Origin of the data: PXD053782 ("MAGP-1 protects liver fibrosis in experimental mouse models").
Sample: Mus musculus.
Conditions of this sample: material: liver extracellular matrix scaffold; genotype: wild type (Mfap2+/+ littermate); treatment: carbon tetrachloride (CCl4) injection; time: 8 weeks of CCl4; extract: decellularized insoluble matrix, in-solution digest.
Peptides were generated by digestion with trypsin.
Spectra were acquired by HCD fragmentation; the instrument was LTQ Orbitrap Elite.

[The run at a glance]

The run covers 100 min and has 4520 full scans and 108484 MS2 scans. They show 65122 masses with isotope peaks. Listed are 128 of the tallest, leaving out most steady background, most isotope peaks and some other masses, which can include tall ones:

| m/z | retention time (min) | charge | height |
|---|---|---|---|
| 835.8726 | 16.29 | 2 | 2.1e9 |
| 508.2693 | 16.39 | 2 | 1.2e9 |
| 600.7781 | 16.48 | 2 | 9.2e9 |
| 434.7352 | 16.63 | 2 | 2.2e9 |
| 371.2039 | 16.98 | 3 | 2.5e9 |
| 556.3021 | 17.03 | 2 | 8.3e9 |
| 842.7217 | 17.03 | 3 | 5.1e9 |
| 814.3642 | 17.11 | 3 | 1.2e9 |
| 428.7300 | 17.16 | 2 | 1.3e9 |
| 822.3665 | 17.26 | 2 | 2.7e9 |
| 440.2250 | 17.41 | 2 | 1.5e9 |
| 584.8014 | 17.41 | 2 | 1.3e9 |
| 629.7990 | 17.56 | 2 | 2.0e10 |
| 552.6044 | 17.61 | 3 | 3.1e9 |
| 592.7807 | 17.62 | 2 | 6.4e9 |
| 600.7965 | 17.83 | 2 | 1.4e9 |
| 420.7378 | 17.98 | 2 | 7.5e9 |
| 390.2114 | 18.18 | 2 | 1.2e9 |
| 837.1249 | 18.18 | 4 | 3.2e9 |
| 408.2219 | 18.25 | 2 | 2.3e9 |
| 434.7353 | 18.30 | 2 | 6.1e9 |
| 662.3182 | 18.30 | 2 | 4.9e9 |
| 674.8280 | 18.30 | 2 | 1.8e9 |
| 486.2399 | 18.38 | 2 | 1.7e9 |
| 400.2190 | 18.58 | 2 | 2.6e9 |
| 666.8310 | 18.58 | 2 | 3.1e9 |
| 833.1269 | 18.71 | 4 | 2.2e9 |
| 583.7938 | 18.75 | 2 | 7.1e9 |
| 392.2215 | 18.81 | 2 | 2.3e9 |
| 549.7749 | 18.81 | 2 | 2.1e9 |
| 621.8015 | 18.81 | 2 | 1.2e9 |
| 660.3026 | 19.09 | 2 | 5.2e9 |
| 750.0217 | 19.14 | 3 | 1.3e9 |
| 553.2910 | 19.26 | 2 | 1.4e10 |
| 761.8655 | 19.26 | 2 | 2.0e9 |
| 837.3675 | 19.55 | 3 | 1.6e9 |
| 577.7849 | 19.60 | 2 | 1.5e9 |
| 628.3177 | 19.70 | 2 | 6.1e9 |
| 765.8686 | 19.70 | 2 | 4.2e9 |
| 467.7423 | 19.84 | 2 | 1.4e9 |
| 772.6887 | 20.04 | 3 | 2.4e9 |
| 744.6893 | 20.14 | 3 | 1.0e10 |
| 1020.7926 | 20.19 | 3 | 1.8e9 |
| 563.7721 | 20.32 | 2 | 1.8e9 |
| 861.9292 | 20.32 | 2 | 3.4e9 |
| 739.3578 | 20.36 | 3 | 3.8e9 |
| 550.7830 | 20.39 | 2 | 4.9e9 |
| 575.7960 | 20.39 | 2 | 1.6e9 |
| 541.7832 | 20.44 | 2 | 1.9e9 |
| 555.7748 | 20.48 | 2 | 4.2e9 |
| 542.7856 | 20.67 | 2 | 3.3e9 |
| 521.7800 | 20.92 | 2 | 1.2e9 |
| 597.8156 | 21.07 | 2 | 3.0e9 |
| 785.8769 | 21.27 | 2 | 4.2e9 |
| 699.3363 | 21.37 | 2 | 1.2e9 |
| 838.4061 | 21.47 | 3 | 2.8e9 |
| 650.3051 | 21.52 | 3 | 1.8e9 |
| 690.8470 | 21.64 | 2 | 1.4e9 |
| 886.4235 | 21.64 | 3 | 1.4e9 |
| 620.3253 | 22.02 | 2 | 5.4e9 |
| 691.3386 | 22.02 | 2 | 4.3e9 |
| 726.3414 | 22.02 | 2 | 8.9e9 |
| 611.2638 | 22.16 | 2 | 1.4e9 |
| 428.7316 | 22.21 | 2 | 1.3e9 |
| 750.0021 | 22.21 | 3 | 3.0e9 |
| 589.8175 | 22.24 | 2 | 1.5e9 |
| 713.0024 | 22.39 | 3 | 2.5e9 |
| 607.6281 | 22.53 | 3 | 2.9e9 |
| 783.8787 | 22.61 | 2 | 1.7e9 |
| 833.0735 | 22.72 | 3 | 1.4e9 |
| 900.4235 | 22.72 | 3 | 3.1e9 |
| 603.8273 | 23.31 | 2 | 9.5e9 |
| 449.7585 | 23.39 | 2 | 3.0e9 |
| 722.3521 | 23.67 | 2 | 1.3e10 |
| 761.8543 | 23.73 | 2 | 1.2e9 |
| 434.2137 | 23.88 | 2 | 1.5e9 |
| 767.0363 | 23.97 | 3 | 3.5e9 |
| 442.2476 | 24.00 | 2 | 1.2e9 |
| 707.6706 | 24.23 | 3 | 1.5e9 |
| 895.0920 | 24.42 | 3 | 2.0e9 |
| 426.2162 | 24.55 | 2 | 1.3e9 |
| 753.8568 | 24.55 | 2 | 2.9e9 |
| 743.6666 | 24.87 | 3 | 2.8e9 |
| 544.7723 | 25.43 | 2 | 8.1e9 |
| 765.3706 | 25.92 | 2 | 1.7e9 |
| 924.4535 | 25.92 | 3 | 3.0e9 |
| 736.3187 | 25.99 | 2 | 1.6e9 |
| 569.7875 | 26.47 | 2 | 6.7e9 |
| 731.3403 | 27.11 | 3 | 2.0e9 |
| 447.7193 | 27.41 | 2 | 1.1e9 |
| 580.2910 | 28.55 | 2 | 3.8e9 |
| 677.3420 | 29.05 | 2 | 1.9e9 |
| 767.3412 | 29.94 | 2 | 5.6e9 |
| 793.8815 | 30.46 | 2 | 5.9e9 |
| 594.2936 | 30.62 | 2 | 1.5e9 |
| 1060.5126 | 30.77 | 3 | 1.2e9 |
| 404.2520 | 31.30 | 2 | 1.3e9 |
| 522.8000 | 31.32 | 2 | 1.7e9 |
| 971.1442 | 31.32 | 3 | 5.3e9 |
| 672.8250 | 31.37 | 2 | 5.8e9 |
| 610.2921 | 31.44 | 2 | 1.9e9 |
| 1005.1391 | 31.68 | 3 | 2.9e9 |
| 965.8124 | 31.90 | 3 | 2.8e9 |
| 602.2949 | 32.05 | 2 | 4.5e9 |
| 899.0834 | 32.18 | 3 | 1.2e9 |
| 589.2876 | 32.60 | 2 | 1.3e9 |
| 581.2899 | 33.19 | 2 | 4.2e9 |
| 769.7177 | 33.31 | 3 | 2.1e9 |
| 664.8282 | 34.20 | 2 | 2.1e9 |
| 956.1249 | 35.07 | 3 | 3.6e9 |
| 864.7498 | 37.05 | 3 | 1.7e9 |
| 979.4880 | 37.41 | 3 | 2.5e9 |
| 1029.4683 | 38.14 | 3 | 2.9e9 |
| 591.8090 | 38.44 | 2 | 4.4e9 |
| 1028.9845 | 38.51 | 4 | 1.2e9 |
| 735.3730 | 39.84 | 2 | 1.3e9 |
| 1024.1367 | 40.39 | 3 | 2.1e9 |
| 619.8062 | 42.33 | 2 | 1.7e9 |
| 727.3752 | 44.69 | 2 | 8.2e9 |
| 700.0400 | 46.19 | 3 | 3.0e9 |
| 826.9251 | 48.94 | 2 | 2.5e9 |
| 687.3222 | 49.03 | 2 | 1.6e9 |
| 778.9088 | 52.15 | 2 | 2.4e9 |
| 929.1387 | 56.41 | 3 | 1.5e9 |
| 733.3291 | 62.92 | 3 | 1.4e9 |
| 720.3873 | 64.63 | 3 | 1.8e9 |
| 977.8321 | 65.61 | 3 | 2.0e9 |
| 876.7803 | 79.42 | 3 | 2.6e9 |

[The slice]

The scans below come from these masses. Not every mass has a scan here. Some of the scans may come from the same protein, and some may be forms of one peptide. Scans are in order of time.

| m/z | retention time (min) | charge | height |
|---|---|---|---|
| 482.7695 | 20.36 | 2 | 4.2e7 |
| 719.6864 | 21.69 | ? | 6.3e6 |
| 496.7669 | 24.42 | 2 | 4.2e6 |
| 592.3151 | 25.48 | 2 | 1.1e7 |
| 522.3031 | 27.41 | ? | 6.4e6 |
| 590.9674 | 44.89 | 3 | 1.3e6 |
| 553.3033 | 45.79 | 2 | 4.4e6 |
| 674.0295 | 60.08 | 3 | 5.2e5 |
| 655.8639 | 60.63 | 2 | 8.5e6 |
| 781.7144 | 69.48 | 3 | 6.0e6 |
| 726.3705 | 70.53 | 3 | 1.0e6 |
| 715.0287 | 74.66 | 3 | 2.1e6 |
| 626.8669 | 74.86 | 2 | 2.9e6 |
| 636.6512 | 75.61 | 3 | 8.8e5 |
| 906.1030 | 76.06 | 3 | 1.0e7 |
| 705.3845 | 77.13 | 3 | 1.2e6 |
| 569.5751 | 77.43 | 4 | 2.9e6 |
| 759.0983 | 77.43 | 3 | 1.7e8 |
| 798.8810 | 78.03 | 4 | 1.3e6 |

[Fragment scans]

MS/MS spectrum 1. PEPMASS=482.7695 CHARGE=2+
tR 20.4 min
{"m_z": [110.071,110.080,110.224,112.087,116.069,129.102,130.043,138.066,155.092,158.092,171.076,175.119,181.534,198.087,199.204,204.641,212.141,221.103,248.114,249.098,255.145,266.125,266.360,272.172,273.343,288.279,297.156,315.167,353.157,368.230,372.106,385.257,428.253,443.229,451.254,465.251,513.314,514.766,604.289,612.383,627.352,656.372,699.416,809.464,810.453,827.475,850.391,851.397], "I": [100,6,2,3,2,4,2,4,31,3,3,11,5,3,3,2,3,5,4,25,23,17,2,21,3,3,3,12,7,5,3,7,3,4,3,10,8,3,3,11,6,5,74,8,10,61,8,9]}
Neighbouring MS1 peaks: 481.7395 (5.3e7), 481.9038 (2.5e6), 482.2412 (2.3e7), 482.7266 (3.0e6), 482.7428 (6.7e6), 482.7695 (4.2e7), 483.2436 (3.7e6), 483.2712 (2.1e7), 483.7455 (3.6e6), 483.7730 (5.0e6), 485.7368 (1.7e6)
Annotation:
- 175.119: y1+ +R
- 272.172: y2+ +P
- 385.257: y3+ +L
- 513.314: y4+ +Q
- 612.383: y5+ +V
- 699.416: y6+ +S
- 827.475: y7+ +Q
- 266.125: b2+ +HQ
- 353.157: b3+ +S
- 158.092: y1-NH3+
- 255.145: y2-NH3+
- 368.230: y3-NH3+
- 809.464: y7-H2O+
- 810.453: y7-NH3+
- 248.114: b2-H2O+
- 249.098: b2-NH3+
- 297.156: int. QSV-H2O
- 315.167: int. QSV
- 428.253: int. SVQL
- 443.229: int. QSVQ
- 110.071: imm(H)
- 112.087: imm(R-NH3)
Top hit: HQSVQLPR - 99%
Source protein: Polypyrimidine tract-binding protein 1 (Ptbp1, P17225)

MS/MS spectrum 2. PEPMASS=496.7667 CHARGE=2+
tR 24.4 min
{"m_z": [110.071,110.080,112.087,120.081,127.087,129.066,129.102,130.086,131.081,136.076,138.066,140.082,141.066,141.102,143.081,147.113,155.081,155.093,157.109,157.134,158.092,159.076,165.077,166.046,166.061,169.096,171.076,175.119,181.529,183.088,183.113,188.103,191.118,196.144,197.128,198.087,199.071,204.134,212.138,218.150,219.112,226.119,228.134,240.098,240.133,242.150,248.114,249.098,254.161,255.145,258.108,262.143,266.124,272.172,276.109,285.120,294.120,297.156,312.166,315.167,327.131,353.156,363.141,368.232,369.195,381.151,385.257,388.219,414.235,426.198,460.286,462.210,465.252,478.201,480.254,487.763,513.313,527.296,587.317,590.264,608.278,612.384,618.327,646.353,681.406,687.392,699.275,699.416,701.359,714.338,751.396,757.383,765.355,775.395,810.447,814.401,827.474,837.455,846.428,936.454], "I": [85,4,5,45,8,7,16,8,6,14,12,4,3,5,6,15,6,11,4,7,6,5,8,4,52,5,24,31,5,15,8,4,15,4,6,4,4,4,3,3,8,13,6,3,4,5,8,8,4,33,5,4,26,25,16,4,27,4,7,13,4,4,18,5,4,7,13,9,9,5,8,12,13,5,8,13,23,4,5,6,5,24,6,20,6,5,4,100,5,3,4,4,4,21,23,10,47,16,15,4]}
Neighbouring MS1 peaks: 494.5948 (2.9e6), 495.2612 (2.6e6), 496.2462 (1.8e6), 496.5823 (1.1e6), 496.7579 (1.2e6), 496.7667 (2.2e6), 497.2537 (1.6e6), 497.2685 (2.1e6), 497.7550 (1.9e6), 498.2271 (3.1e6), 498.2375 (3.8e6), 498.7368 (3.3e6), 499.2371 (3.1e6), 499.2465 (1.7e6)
Compared with scan 1, the neutral mass is about 27.99 Da heavier. The peaks in common include scan 1's y1+, y2+, y3+, y4+, y5+, y6+ and y7+. Moved by the same mass: that scan's b2+ to 294.120, b3+ to 381.151.
Annotation:
- 175.119: y1+ +R
- 272.172: y2+ +P
- 385.257: y3+ +L
- 513.313: y4+ +Q
- 612.384: y5+ +V
- 699.416: y6+ +S
- 827.474: y7+ +Q
- 166.061: b1+ +(fo)-H
- 294.120: b2+ +Q
- 381.151: b3+ +S
- 608.278: b5+ +VQ
- 157.109: y1-H2O+
- 158.092: y1-NH3+
- 254.161: y2-H2O+
- 255.145: y2-NH3+
- 368.232: y3-NH3+
- 681.406: y6-H2O+
- 810.447: y7-NH3+
- 276.109: b2-H2O+
- 363.141: b3-H2O+
- 462.210: b4-H2O+
- 590.264: b5-H2O+
- 138.066: a1+
- 266.124: a2+
- 353.156: a3+
- 487.763: p-H2O++
- 228.134: int. VQ
- 242.150: int. QL
- 297.156: int. QSV-H2O
- 315.167: int. QSV
- 110.071: imm(H)
- 112.087: imm(R-NH3)
Top hit: (fo)-HQSVQLPR - 90%
Source protein: Polypyrimidine tract-binding protein 1 (Ptbp1, P17225)

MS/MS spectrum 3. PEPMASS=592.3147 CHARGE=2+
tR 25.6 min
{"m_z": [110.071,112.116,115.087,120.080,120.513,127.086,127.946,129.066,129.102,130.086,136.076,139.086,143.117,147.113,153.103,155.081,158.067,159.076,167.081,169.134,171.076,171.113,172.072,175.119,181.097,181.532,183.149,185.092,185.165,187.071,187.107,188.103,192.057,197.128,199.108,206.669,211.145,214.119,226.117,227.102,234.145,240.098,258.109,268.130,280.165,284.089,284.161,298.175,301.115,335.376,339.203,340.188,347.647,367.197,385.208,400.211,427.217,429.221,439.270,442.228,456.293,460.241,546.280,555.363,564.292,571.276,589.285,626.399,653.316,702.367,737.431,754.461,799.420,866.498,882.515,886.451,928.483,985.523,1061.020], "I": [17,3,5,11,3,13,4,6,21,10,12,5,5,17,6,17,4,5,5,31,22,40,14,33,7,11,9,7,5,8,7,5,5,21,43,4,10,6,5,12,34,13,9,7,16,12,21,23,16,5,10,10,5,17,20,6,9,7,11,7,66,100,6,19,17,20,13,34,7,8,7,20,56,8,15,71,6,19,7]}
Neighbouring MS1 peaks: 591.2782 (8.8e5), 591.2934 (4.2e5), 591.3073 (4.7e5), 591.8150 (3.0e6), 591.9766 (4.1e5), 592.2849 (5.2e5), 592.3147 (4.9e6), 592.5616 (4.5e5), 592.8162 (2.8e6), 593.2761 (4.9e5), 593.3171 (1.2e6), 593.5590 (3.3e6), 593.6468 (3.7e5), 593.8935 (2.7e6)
Annotation:
- 147.113: y1+ +K
- 234.145: y2+ +S
- 460.241: y4+ +PE
- 589.285: y5+ +E
- 702.367: y6+ +I
- 799.420: y7+ +P
- 400.211: y7++
- 886.451: y8+ +S
- 985.523: y9+ +V
- 199.108: b2+ +TP
- 298.175: b3+ +V
- 385.208: b4+ +S
- 129.102: y1-H2O+
- 130.086: y1-NH3+
- 442.228: y4-H2O+
- 571.276: y5-H2O+
- 181.097: b2-H2O+
- 280.165: b3-H2O+
- 367.197: b4-H2O+
- 171.113: a2+
- 167.081: int. SP-H2O
- 169.134: int. PV-CO
- 183.149: int. PI-CO
- 185.092: int. SP
- 187.107: int. VS
- 197.128: int. PV
- 211.145: int. PI
- 227.102: int. EP
- 284.161: int. PVS
- 340.188: int. PIE
- 427.217: int. SPIE
- 653.316: int. PIEPES
Top hit: TPVSPIEPESK - 99%
Source protein: Myb-binding protein 1A (Mybbp1a, Q7TPV4)

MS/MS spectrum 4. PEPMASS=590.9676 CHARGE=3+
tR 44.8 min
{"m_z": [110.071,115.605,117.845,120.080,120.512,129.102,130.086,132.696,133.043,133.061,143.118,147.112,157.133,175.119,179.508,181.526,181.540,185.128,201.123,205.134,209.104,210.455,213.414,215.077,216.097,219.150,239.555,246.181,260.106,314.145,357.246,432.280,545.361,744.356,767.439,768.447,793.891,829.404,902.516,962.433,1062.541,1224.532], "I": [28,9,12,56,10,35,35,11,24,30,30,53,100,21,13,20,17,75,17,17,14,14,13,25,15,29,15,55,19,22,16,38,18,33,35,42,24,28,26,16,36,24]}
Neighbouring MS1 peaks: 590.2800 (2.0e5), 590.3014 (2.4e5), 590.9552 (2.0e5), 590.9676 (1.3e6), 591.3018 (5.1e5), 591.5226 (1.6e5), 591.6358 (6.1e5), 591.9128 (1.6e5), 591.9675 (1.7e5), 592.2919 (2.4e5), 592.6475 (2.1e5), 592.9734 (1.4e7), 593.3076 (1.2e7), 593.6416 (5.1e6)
Annotation:
- 147.112: y1+ +K
- 246.181: y2+ +V
- 432.280: y4+ +SV
- 545.361: y5+ +L
- 902.516: y8+ +DLE
- 1062.541: y9+ +C(cam)
- 744.356: y12++ +C(cam)QH
- 793.891: y13++ +V
- 829.404: y14++ +A
- 185.128: b2+ +LA
- 129.102: y1-H2O+
- 130.086: y1-NH3+
- 157.133: a2+
- 201.123: int. LS
- 260.106: int. VC(cam)
- 110.071: imm(H)
- 133.043: imm(C(cam))
Top hit: LAVC(cam)QHC(cam)DLELSVVK - 99%
Source protein: TRAF-type zinc finger domain-containing protein 1 (Trafd1, Q3UDK1)

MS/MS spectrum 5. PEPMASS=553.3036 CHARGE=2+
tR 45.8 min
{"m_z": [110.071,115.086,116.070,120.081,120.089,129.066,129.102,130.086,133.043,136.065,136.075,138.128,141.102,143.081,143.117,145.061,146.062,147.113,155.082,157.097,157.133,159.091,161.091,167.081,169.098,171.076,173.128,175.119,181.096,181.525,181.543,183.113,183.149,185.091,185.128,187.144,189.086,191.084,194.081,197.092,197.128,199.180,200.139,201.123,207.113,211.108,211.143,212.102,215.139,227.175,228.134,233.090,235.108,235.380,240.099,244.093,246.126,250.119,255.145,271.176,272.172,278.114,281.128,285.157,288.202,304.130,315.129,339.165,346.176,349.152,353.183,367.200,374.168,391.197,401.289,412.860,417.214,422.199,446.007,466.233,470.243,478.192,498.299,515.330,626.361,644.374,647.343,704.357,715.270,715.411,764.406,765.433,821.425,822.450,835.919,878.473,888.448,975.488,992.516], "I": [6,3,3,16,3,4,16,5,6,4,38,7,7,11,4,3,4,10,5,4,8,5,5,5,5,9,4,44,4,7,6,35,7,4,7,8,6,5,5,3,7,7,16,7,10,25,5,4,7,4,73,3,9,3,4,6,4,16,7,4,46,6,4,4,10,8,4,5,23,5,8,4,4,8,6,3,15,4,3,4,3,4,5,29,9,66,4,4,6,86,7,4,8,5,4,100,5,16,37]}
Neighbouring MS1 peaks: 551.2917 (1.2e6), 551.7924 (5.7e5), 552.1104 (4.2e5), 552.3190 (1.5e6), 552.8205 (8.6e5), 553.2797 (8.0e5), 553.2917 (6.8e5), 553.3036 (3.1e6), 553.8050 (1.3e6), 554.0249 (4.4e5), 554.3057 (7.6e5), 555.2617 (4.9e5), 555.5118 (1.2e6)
Annotation:
- 175.119: y1+ +R
- 288.202: y2+ +L
- 401.289: y3+ +L
- 515.330: y4+ +N
- 644.374: y5+ +E
- 715.411: y6+ +A
- 878.473: y7+ +Y
- 992.516: y8+ +N
- 228.134: b2+ +LN
- 391.197: b3+ +Y
- 271.176: y2-NH3+
- 498.299: y4-NH3+
- 626.361: y5-H2O+
- 975.488: y8-NH3+
- 211.108: b2-NH3+
- 374.168: b3-NH3+
- 200.139: a2+
- 199.180: int. LL-CO
- 207.113: int. YA-CO
- 227.175: int. LL
- 235.108: int. YA
- 244.093: int. EN
- 250.119: int. NY-CO
- 278.114: int. NY
- 315.129: int. AEN
- 349.152: int. NYA
- 478.192: int. NYAE
- 136.075: imm(Y)
Top hit: LNYAENLLR - 99%
Source protein: Acetoacetyl-CoA synthetase (Aacs, Q9D2R0)

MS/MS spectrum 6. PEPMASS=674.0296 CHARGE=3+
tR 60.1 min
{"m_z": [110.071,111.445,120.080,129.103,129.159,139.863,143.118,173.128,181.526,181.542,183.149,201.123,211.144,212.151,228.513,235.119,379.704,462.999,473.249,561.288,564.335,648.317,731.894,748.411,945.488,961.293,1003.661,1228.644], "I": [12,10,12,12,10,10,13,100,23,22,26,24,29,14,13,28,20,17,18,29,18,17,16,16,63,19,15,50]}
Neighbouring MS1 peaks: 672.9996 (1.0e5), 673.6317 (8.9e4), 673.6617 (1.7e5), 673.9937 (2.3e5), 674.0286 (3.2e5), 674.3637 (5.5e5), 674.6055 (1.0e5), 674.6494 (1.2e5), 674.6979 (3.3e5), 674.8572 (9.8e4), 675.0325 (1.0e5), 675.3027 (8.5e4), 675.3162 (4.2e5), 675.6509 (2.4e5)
Annotation:
- 561.288: y5+
- 648.317: y6+ +S
- 945.488: y9+ +PSL
- 473.249: y9++
- 1228.644: y12+ +PSV
- 201.123: b2+ +TV
- 129.103: y1-H2O+
- 173.128: a2+
- 183.149: int. PL-CO
- 211.144: int. PL
- 235.119: int. PH
- 110.071: imm(H)
- 120.080: imm(F)
Top hit: TVPLFPHPSVPSLSPTESK - 90%
Source protein: Pleckstrin homology domain-containing family A member 7 (Plekha7, Q3UIL6)

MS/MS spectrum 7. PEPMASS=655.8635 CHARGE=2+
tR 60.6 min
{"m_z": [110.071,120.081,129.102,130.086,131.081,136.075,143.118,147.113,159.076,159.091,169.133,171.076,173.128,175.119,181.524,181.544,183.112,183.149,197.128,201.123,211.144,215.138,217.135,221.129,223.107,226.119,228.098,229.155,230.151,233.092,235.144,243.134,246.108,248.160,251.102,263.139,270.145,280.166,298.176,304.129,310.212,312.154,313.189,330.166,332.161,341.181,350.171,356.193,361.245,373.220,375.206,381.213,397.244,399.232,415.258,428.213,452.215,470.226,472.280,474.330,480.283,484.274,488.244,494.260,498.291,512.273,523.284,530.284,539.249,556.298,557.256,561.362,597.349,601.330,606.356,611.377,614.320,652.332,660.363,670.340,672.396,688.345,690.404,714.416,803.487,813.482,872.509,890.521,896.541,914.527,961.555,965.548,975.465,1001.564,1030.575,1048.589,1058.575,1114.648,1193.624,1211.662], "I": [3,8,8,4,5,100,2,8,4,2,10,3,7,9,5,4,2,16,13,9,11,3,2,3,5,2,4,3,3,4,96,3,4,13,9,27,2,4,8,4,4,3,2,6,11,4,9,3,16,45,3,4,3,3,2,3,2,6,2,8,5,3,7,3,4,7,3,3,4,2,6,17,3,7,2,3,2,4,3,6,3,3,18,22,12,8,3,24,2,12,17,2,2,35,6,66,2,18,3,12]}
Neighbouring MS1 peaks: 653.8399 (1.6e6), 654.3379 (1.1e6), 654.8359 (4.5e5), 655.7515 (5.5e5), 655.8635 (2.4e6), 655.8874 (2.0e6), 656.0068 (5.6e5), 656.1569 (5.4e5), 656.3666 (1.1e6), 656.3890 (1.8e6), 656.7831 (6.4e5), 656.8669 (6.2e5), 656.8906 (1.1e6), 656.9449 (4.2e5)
Annotation:
- 147.113: y1+ +K
- 248.160: y2+ +T
- 361.245: y3+ +L
- 474.330: y4+ +L
- 561.362: y5+ +S
- 690.404: y6+ +E
- 803.487: y7+ +L
- 890.521: y8+ +S
- 961.555: y9+ +A
- 1048.589: y10+ +S
- 1211.662: y11+ +Y
- 263.139: b2+ +VY
- 350.171: b3+ +S
- 129.102: y1-H2O+
- 130.086: y1-NH3+
- 230.151: y2-H2O+
- 672.396: y6-H2O+
- 872.509: y8-H2O+
- 472.280: y9-H2O++
- 1030.575: y10-H2O+
- 332.161: b3-H2O+
- 235.144: a2+
- 131.081: int. SA-CO
- 159.076: int. SA
- 173.128: int. SL-CO
- 183.112: int. SL-H2O
- 197.128: int. LT-H2O
- 201.123: int. SL
- 215.138: int. LT
- 223.107: int. YS-CO
- 228.098: int. SAS-H2O
- 233.092: int. YS-H2O
- 243.134: int. LE
- 246.108: int. SAS
- 251.102: int. YS
- 312.154: int. SLE-H2O
- 330.166: int. SLE
- 415.258: int. SLLT
- 136.075: imm(Y)
Top hit: VYSASLESLLTK - 99%
Source protein: Myb-binding protein 1A (Mybbp1a, Q7TPV4)

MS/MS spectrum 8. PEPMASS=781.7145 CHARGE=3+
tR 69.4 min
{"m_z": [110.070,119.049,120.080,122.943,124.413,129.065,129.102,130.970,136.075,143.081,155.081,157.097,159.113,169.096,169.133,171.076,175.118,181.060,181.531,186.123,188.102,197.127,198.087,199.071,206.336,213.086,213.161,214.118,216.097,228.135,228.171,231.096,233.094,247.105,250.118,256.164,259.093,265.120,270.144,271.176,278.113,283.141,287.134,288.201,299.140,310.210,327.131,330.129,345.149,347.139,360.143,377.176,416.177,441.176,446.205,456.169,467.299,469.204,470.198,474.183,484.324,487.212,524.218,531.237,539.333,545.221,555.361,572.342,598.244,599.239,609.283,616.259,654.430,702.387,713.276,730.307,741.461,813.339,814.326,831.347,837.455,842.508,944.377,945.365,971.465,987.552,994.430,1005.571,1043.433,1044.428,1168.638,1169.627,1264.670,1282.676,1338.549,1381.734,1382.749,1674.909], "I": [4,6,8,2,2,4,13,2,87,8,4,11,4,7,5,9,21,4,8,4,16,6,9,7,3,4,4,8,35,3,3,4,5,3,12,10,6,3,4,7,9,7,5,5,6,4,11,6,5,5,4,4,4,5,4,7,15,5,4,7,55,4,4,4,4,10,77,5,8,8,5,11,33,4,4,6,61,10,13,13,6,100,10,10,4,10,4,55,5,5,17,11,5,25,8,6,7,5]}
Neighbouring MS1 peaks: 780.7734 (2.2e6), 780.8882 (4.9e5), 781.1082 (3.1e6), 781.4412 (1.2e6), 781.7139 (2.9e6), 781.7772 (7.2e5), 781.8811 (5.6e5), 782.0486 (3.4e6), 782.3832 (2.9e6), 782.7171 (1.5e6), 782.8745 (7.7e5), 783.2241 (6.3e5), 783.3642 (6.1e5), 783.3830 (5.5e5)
Annotation:
- 175.118: y1+ +R
- 288.201: y2+ +L
- 484.324: y4+ +PV
- 555.361: y5+ +A
- 654.430: y6+ +V
- 741.461: y7+ +S
- 842.508: y8+ +T
- 1005.571: y9+ +Y
- 1168.638: y10+ +Y
- 1282.676: y11+ +N
- 1381.734: y12+ +V
- 216.097: b2+ +NT
- 474.183: b4+ +EE
- 545.221: b5+ +A
- 616.259: b6+ +A
- 730.307: b7+ +N
- 831.347: b8+ +T
- 1338.549: b12+
- 271.176: y2-NH3+
- 467.299: y4-NH3+
- 987.552: y9-H2O+
- 1264.670: y11-H2O+
- 198.087: b2-H2O+
- 199.071: b2-NH3+
- 327.131: b3-H2O+
- 456.169: b4-H2O+
- 598.244: b6-H2O+
- 713.276: b7-NH3+
- 813.339: b8-H2O+
- 814.326: b8-NH3+
- 944.377: b9-H2O+
- 945.365: b9-NH3+
- 1044.428: b10-NH3+
- 188.102: a2+
- 143.081: int. AA
- 169.096: int. AP
- 169.133: int. PV-CO
- 186.123: int. VN-CO
- 197.127: int. PV
- 213.086: int. TE-H2O
- 213.161: int. VL
- 214.118: int. VN
- 231.096: int. TE
- 233.094: int. TM
- 250.118: int. NY-CO
- 259.093: int. EE
- 265.120: int. YT
- 278.113: int. NY
- 287.134: int. ANT
- 310.210: int. PVL
- 330.129: int. EEA
- 347.139: int. NTM
- 441.176: int. NYY
- 446.205: int. NTMV
- 136.075: imm(Y)
- 1382.749: y12+ iso1
Top hit: NTEEAANTMVNYYTSVAPVLR - 99%
Source protein: Polypyrimidine tract-binding protein 1 (Ptbp1, P17225)

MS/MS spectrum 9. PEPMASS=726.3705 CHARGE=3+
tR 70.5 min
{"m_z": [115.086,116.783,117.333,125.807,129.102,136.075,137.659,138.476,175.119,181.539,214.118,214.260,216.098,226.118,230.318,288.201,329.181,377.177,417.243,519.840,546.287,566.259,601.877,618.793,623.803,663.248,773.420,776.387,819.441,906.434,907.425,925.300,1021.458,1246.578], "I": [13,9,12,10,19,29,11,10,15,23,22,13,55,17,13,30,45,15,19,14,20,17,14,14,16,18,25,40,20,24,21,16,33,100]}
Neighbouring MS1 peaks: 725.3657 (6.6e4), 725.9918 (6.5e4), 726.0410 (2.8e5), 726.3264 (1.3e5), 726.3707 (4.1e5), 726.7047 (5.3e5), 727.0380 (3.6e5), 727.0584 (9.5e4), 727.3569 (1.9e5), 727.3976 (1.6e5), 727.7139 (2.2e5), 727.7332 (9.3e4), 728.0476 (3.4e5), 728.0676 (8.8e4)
Annotation:
- 175.119: y1+ +R
- 288.201: y2+ +L
- 417.243: y3+ +E
- 546.287: y4+ +E
- 776.387: y6+ +TQ(deam)
- 907.425: y7+ +M
- 1021.458: y8+ +N
- 1246.578: y10+ +PQ
- 216.098: b2+ +TN
- 329.181: b3+ +L
- 566.259: y9-H2O++
- 214.118: int. VN
- 226.118: int. PQ
- 136.075: imm(Y)
Top hit: TNLIVNYLPQNMTQ(deam)EELR - 85% or TNLIVNYLPQN(deam)MTQEELR - 10%
Source protein: ELAV-like protein 1 (Elavl1, P70372)

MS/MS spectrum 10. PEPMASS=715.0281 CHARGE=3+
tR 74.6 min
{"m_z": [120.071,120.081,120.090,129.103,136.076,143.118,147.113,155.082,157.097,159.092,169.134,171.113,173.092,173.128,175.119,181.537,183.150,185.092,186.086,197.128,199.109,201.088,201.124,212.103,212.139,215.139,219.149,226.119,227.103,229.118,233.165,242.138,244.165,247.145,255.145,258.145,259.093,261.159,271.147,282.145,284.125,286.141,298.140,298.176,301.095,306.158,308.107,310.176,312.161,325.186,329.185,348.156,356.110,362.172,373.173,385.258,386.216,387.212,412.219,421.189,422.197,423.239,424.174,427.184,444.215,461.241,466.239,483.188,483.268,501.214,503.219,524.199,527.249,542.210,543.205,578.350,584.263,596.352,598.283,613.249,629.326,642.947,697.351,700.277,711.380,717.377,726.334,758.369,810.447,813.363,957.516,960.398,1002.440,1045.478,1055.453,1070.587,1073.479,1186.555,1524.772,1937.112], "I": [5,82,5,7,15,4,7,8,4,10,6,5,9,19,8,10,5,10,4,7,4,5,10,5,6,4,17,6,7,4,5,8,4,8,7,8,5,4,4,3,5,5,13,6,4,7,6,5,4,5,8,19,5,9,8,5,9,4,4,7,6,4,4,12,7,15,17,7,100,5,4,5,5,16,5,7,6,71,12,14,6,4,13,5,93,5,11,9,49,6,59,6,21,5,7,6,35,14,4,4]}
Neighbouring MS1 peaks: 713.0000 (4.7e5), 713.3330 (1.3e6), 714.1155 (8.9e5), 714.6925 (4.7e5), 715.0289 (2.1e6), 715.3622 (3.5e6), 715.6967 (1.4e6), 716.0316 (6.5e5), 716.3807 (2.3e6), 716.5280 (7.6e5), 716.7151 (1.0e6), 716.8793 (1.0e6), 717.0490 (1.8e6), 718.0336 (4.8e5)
Annotation:
- 175.119: y1+ +R
- 386.216: y4+ +GGP
- 483.268: y5+ +P
- 242.138: y5++
- 596.352: y6+ +L
- 711.380: y7+ +D
- 810.447: y8+ +V
- 957.516: y9+ +F
- 185.092: b2+ +SP
- 348.156: b3+ +Y
- 461.241: b4+ +L
- 629.326: b6+ +PA
- 758.369: b7+ +E
- 1002.440: b9+ +ED
- 1073.479: b10+ +A
- 1186.555: b11+ +L
- 255.145: y2-NH3+
- 466.239: y5-NH3+
- 157.097: a2+
- 1045.478: a10+
- 155.082: int. PG
- 173.092: int. AE-CO
- 201.088: int. AE
- 201.124: int. DL-CO
- 212.103: int. PGG
- 219.149: int. FV-CO
- 229.118: int. DL
- 233.165: int. LF-CO
- 247.145: int. FV
- 259.093: int. EE
- 261.159: int. LF
- 298.140: int. PAE
- 325.186: int. LPGG
- 362.172: int. FVD
- 427.184: int. PAEE
- 542.210: int. PAEED
- 613.249: int. PAEEDA
- 120.081: imm(F)
- 136.076: imm(Y)
Top hit: SPYLPAEEDALFVDLPGGPR - 99%
Source protein: Pleckstrin homology domain-containing family A member 7 (Plekha7, Q3UIL6)

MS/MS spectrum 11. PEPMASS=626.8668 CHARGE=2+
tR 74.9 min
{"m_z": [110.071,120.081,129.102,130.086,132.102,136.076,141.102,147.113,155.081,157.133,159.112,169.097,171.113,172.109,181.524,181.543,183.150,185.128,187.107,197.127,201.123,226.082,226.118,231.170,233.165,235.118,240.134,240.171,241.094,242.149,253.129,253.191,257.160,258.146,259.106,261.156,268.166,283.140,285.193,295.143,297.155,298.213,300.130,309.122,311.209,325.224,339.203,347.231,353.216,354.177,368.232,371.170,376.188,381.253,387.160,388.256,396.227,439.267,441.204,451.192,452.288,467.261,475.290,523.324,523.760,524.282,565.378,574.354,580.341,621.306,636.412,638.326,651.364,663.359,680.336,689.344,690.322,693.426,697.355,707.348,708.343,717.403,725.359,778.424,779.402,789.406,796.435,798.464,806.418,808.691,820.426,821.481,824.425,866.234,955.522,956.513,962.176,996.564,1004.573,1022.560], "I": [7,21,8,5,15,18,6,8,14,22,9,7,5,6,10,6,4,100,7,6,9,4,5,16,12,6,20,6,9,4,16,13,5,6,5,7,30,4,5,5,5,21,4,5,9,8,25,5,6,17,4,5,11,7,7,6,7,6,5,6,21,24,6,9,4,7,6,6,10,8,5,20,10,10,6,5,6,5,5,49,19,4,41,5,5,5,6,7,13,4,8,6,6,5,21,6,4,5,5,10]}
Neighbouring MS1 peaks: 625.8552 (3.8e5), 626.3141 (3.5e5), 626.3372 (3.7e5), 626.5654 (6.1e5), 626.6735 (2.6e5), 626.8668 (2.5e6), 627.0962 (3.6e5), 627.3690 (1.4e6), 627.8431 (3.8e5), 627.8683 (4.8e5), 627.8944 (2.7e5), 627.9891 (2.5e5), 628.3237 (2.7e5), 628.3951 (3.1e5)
Annotation:
- 132.102: y1+ +L
- 231.170: y2+ +V
- 955.522: y11+
- 185.128: b2+ +IA
- 298.213: b3+ +I
- 452.288: b5+ +PG
- 565.378: b6+ +L
- 636.412: b7+ +A
- 693.426: b8+ +G
- 821.481: b10+ +AG
- 1022.560: b12+ +NS
- 157.133: a2+
- 241.094: int. GNS-H2O
- 242.149: int. GLA
- 259.106: int. GNS
- 268.166: int. IPG
- 300.130: int. GAGN
- 339.203: int. AIPG
- 396.227: int. PGLAG
- 467.261: int. PGLAGA
Top hit: IAIPGLAGAGNSVL - 99%
Source protein: Polypyrimidine tract-binding protein 1 (Ptbp1, P17225)

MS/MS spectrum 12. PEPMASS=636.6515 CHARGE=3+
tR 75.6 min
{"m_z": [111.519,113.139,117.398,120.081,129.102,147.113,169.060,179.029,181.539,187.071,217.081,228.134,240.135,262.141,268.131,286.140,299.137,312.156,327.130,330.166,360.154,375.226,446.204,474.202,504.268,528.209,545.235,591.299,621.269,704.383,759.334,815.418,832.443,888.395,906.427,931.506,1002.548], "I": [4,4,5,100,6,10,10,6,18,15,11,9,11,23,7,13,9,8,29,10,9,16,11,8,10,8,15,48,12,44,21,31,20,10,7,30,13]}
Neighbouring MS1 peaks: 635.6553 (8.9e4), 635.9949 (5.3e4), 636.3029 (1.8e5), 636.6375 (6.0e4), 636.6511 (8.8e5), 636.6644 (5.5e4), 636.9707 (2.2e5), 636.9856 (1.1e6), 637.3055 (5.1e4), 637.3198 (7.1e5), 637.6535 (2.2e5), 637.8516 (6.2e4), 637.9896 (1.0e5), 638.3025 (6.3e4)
Annotation:
- 147.113: y1+ +K
- 262.141: y2+ +D
- 375.226: y3+ +L
- 504.268: y4+ +E
- 591.299: y5+ +S
- 704.383: y6+ +I
- 832.443: y7+ +Q
- 931.506: y8+ +V
- 1002.548: y9+ +A
- 187.071: b2+ +EG
- 286.140: b3+ +V
- 759.334: b7+
- 129.102: y1-H2O+
- 815.418: y7-NH3+
- 169.060: b2-H2O+
- 268.131: b3-H2O+
- 888.395: b8-H2O+
- 217.081: int. SE
- 228.134: int. VQ
- 312.156: int. ISE-H2O
- 327.130: int. PDN
- 330.166: int. ISE
- 360.154: int. FPD
- 474.202: int. FPDN
- 545.235: int. PDNFA
- 120.081: imm(F)
Top hit: EGVFPDNFAVQISELDK - 99%
Source protein: CD2-associated protein (Cd2ap, Q9JLQ0)

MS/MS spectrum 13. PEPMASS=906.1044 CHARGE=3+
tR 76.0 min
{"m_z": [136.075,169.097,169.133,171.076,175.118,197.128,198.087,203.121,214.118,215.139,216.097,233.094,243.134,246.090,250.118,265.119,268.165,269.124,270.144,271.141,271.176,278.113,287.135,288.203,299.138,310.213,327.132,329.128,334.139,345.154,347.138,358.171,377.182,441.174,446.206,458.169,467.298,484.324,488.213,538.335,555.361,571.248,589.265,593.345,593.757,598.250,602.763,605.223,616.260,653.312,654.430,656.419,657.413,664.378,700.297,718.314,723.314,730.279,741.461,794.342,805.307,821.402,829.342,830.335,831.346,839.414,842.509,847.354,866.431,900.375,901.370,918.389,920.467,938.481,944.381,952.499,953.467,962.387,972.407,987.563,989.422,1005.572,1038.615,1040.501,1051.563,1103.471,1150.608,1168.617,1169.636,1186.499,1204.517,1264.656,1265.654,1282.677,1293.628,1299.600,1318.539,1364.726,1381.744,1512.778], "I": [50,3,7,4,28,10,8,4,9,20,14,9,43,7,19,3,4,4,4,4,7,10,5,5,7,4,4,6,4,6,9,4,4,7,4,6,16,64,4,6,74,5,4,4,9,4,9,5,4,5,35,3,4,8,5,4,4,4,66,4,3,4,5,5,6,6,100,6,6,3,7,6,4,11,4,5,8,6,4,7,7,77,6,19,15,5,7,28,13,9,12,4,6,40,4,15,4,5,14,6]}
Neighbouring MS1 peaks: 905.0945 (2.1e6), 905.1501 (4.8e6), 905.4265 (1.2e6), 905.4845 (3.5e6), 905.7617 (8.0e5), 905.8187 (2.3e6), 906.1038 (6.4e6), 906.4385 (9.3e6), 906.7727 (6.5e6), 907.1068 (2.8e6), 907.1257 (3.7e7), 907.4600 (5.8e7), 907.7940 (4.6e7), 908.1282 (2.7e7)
Compared with scan 8, the neutral mass is about 373.17 Da heavier. The peaks in common include scan 8's y4+, y5+, y6+, y7+, y8+, y9+, y11+ and y12+. Shifted by that mass: scan 8's b2+ to 589.265 (b5+ here), b4+ to 847.354 (b7+ here), b5+ to 918.389 (b8+ here), b6+ to 989.422 (b9+ here), b7+ to 1103.471 (b10+ here).
Annotation:
- 175.118: y1+ +R
- 288.203: y2+ +L
- 484.324: y4+ +PV
- 555.361: y5+ +A
- 654.430: y6+ +V
- 741.461: y7+ +S
- 842.509: y8+ +T
- 1005.572: y9+ +Y
- 1282.677: y11+ +NY
- 1381.744: y12+ +V
- 1512.778: y13+ +M
- 243.134: b2+ +IE
- 488.213: b4+ +MN
- 589.265: b5+ +T
- 718.314: b6+ +E
- 847.354: b7+ +E
- 918.389: b8+ +A
- 989.422: b9+ +A
- 1103.471: b10+ +N
- 1204.517: b11+ +T
- 271.176: y2-NH3+
- 467.298: y4-NH3+
- 538.335: y5-NH3+
- 987.563: y9-H2O+
- 1264.656: y11-H2O+
- 1265.654: y11-NH3+
- 1364.726: y12-NH3+
- 571.248: b5-H2O+
- 700.297: b6-H2O+
- 829.342: b7-H2O+
- 900.375: b8-H2O+
- 901.370: b8-NH3+
- 972.407: b9-NH3+
- 1186.499: b11-H2O+
- 1318.539: b12-NH3+
- 215.139: a2+
- 169.097: int. AP
- 169.133: int. PV-CO
- 197.128: int. PV
- 198.087: int. NT-H2O
- 214.118: int. VN
- 216.097: int. NT
- 233.094: int. TM
- 246.090: int. MN
- 250.118: int. NY-CO
- 265.119: int. YT
- 268.165: int. VAP
- 269.124: int. ANT-H2O
- 278.113: int. NY
- 287.135: int. ANT
- 299.138: int. YY-CO
- 310.213: int. PVL
- 327.132: int. YY
- 329.128: int. MNT-H2O
- 347.138: int. MNT
- 358.171: int. AANT
- 377.182: int. VNY
- 441.174: int. NYY
- 446.206: int. NTMV
- 136.075: imm(Y)
Top hit: IEMNTEEAANTMVNYYTSVAPVLR - 99%
Source protein: Polypyrimidine tract-binding protein 1 (Ptbp1, P17225)

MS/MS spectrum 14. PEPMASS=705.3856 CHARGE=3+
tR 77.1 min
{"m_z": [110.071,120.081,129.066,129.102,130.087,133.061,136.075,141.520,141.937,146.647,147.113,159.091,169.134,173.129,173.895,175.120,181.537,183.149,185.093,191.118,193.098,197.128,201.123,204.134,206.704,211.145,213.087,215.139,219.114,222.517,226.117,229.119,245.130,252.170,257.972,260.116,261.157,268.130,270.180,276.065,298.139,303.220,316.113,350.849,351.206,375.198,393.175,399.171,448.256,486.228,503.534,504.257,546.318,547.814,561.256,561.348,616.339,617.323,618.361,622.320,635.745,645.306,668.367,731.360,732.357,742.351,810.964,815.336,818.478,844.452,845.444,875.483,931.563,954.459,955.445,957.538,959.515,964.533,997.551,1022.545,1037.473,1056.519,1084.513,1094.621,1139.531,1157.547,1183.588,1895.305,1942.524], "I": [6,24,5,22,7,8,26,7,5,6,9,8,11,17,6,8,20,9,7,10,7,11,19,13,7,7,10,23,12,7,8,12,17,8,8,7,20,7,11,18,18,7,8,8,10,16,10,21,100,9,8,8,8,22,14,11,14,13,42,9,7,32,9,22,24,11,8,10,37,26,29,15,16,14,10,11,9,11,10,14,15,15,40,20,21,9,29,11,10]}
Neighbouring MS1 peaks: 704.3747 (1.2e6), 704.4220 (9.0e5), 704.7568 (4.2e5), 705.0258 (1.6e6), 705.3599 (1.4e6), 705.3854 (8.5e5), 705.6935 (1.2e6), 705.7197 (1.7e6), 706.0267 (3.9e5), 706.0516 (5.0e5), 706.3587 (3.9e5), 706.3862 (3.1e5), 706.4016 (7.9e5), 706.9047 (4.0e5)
Annotation:
- 147.113: y1+ +K
- 204.134: y2+ +G
- 351.206: y3+ +F
- 448.256: y4+ +P
- 561.348: y5+ +L
- 618.361: y6+ +G
- 818.478: y8+ +SL
- 931.563: y9+ +I
- 270.180: b2+ +(fo)-KL
- 668.367: b6+
- 1084.513: b10+
- 1183.588: b11+ +V
- 130.087: y1-NH3+
- 252.170: b2-H2O+
- 129.102: a1+
- 1056.519: a10+
- 316.113: int. EGE
- 120.081: imm(F)
Top hit: (fo)-KLPSDVTEGEVISLGLPFGK - 25% or KLPS(fo)DVTEGEVISLGLPFGK - 15% or K(fo)LPSDVTEGEVISLGLPFGK - 10%
Source protein: Polypyrimidine tract-binding protein 1 (Ptbp1, P17225), if the peptide is right

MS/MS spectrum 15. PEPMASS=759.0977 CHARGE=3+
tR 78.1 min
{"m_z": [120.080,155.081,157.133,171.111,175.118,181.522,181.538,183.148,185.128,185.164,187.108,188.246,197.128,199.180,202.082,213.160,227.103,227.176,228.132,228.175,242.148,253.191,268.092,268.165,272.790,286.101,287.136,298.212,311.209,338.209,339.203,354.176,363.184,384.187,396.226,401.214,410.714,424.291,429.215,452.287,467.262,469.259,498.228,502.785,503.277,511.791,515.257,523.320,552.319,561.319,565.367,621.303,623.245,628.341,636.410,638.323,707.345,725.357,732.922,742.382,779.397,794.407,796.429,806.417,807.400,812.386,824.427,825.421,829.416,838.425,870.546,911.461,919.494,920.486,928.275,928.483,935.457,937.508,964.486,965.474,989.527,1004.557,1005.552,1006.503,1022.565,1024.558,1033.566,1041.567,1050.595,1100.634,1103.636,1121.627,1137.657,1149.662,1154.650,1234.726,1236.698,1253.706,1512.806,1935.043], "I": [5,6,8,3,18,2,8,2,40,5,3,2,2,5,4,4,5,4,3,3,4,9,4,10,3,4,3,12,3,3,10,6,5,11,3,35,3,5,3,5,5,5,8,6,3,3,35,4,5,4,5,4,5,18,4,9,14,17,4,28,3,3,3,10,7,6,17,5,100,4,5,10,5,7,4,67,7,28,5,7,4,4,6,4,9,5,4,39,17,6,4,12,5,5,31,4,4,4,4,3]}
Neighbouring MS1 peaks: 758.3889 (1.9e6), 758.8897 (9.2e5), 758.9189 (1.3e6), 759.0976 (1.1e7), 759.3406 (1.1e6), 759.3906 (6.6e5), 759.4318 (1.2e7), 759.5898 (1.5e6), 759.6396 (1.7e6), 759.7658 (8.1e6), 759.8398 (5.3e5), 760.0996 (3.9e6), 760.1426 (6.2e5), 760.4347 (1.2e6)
Against scan 11, this peptide measures about 1022.55 Da heavier. Shared peaks include scan 11's b2+, b3+, b5+, b6+, b7+ and b12+. Shifted by that mass: that scan's y1+ to 1154.650 (y10+ here), y2+ to 1253.706 (y11+ here).
Annotation:
- 175.118: y1+ +R
- 401.214: y3+ +PE
- 515.257: y4+ +N
- 628.341: y5+ +L
- 742.382: y6+ +N
- 829.416: y7+ +S
- 928.483: y8+ +V
- 1041.567: y9+ +L
- 1154.650: y10+ +L
- 1253.706: y11+ +V
- 989.527: y20++
- 185.128: b2+ +IA
- 298.212: b3+ +I
- 452.287: b5+ +PG
- 565.367: b6+ +L
- 636.410: b7+ +A
- 1022.565: b12+
- 1121.627: b13+ +V
- 1234.726: b14+ +L
- 287.136: y2-NH3+
- 384.187: y3-NH3+
- 498.228: y4-NH3+
- 725.357: y6-NH3+
- 363.184: y6-NH3++
- 812.386: y7-NH3+
- 911.461: y8-NH3+
- 1236.698: y11-NH3+
- 1004.557: b12-H2O+
- 157.133: a2+
- 424.291: a5+
- 155.081: int. PG
- 171.111: int. GL
- 185.164: int. VL-CO
- 187.108: int. SV
- 199.180: int. LL-CO
- 202.082: int. NS
- 213.160: int. VL
- 227.103: int. PE
- 227.176: int. LL
- 228.132: int. NL
- 242.148: int. GLA
- 268.165: int. IPG
- 339.203: int. AIPG
- 396.226: int. PGLAG
- 467.262: int. PGLAGA
Top hit: IAIPGLAGAGNSVLLVSNLNPER - 99%
Source protein: Polypyrimidine tract-binding protein 1 (Ptbp1, P17225)

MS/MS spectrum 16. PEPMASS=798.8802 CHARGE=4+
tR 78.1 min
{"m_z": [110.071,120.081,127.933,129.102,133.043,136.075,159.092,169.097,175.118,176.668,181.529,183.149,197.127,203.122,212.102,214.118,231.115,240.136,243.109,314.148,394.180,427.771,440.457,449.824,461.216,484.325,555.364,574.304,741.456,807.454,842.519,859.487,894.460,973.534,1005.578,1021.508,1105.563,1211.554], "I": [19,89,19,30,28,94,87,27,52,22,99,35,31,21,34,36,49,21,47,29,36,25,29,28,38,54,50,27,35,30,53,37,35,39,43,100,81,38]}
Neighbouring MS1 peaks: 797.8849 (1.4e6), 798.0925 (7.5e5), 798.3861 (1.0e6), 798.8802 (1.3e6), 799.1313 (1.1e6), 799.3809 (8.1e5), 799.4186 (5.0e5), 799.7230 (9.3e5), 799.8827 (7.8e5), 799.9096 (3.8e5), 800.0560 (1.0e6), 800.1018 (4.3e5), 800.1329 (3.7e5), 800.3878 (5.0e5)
Annotation:
- 175.118: y1+ +R
- 484.325: y4+ +PVL
- 555.364: y5+ +A
- 741.456: y7+ +SV
- 842.519: y8+ +T
- 1005.578: y9+ +Y
- 243.109: b2+ +NQ
- 314.148: b3+ +A
- 461.216: b4+ +F
- 574.304: b5+ +I
- 120.081: imm(F)
- 136.075: imm(Y)
Top hit: NQAFIEMNTEEAANTM(ox)VNYYTSVAPVLR - 50% or NQAFIEM(ox)NTEEAANTMVNYYTSVAPVLR - 40%
Source protein: Polypyrimidine tract-binding protein 1 (Ptbp1, P17225)

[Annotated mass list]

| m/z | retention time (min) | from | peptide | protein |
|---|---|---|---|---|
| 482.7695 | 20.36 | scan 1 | HQSVQLPR | Ptbp1 |
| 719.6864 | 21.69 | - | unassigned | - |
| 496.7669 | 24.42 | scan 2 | (fo)-HQSVQLPR | Ptbp1 |
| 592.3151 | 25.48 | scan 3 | TPVSPIEPESK | Mybbp1a |
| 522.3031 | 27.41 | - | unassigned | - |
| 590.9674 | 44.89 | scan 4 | LAVC(cam)QHC(cam)DLELSVVK | Trafd1 |
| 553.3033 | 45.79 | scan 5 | LNYAENLLR | Aacs |
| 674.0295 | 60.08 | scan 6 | TVPLFPHPSVPSLSPTESK | Plekha7 |
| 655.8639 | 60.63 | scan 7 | VYSASLESLLTK | Mybbp1a |
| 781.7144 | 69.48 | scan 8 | NTEEAANTMVNYYTSVAPVLR | Ptbp1 |
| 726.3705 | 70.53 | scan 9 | TNLIVNYLPQNMTQ(deam)EELR (site uncertain) | Elavl1 |
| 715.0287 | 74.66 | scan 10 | SPYLPAEEDALFVDLPGGPR | Plekha7 |
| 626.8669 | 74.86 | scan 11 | IAIPGLAGAGNSVL | Ptbp1 |
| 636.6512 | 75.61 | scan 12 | EGVFPDNFAVQISELDK | Cd2ap |
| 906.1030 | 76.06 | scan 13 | IEMNTEEAANTMVNYYTSVAPVLR | Ptbp1 |
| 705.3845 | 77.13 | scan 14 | (fo)-KLPSDVTEGEVISLGLPFGK (only a guess) | Ptbp1, if the peptide is right |
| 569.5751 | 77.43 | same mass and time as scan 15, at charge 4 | IAIPGLAGAGNSVLLVSNLNPER | Ptbp1 |
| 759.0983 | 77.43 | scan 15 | IAIPGLAGAGNSVLLVSNLNPER | Ptbp1 |
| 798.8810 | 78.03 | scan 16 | NQAFIEMNTEEAANTM(ox)VNYYTSVAPVLR (site uncertain) | Ptbp1 |

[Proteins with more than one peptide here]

- Scans 1, 2, 8, 11, 13, 15 and 16: 6 peptides of Polypyrimidine tract-binding protein 1 (Ptbp1, P17225). These scans cover residues 94-121, 350-372 and 435-442 of its 555 residues. Scan 14 may belong here too.
- Scans 3 and 7: 2 peptides of Myb-binding protein 1A (Mybbp1a, Q7TPV4). These scans cover residues 972-983 and 1277-1287 of its 1344 residues.
- Scans 6 and 10: 2 peptides of Pleckstrin homology domain-containing family A member 7 (Plekha7, Q3UIL6). These scans cover residues 362-381 and 840-858 of its 1118 residues.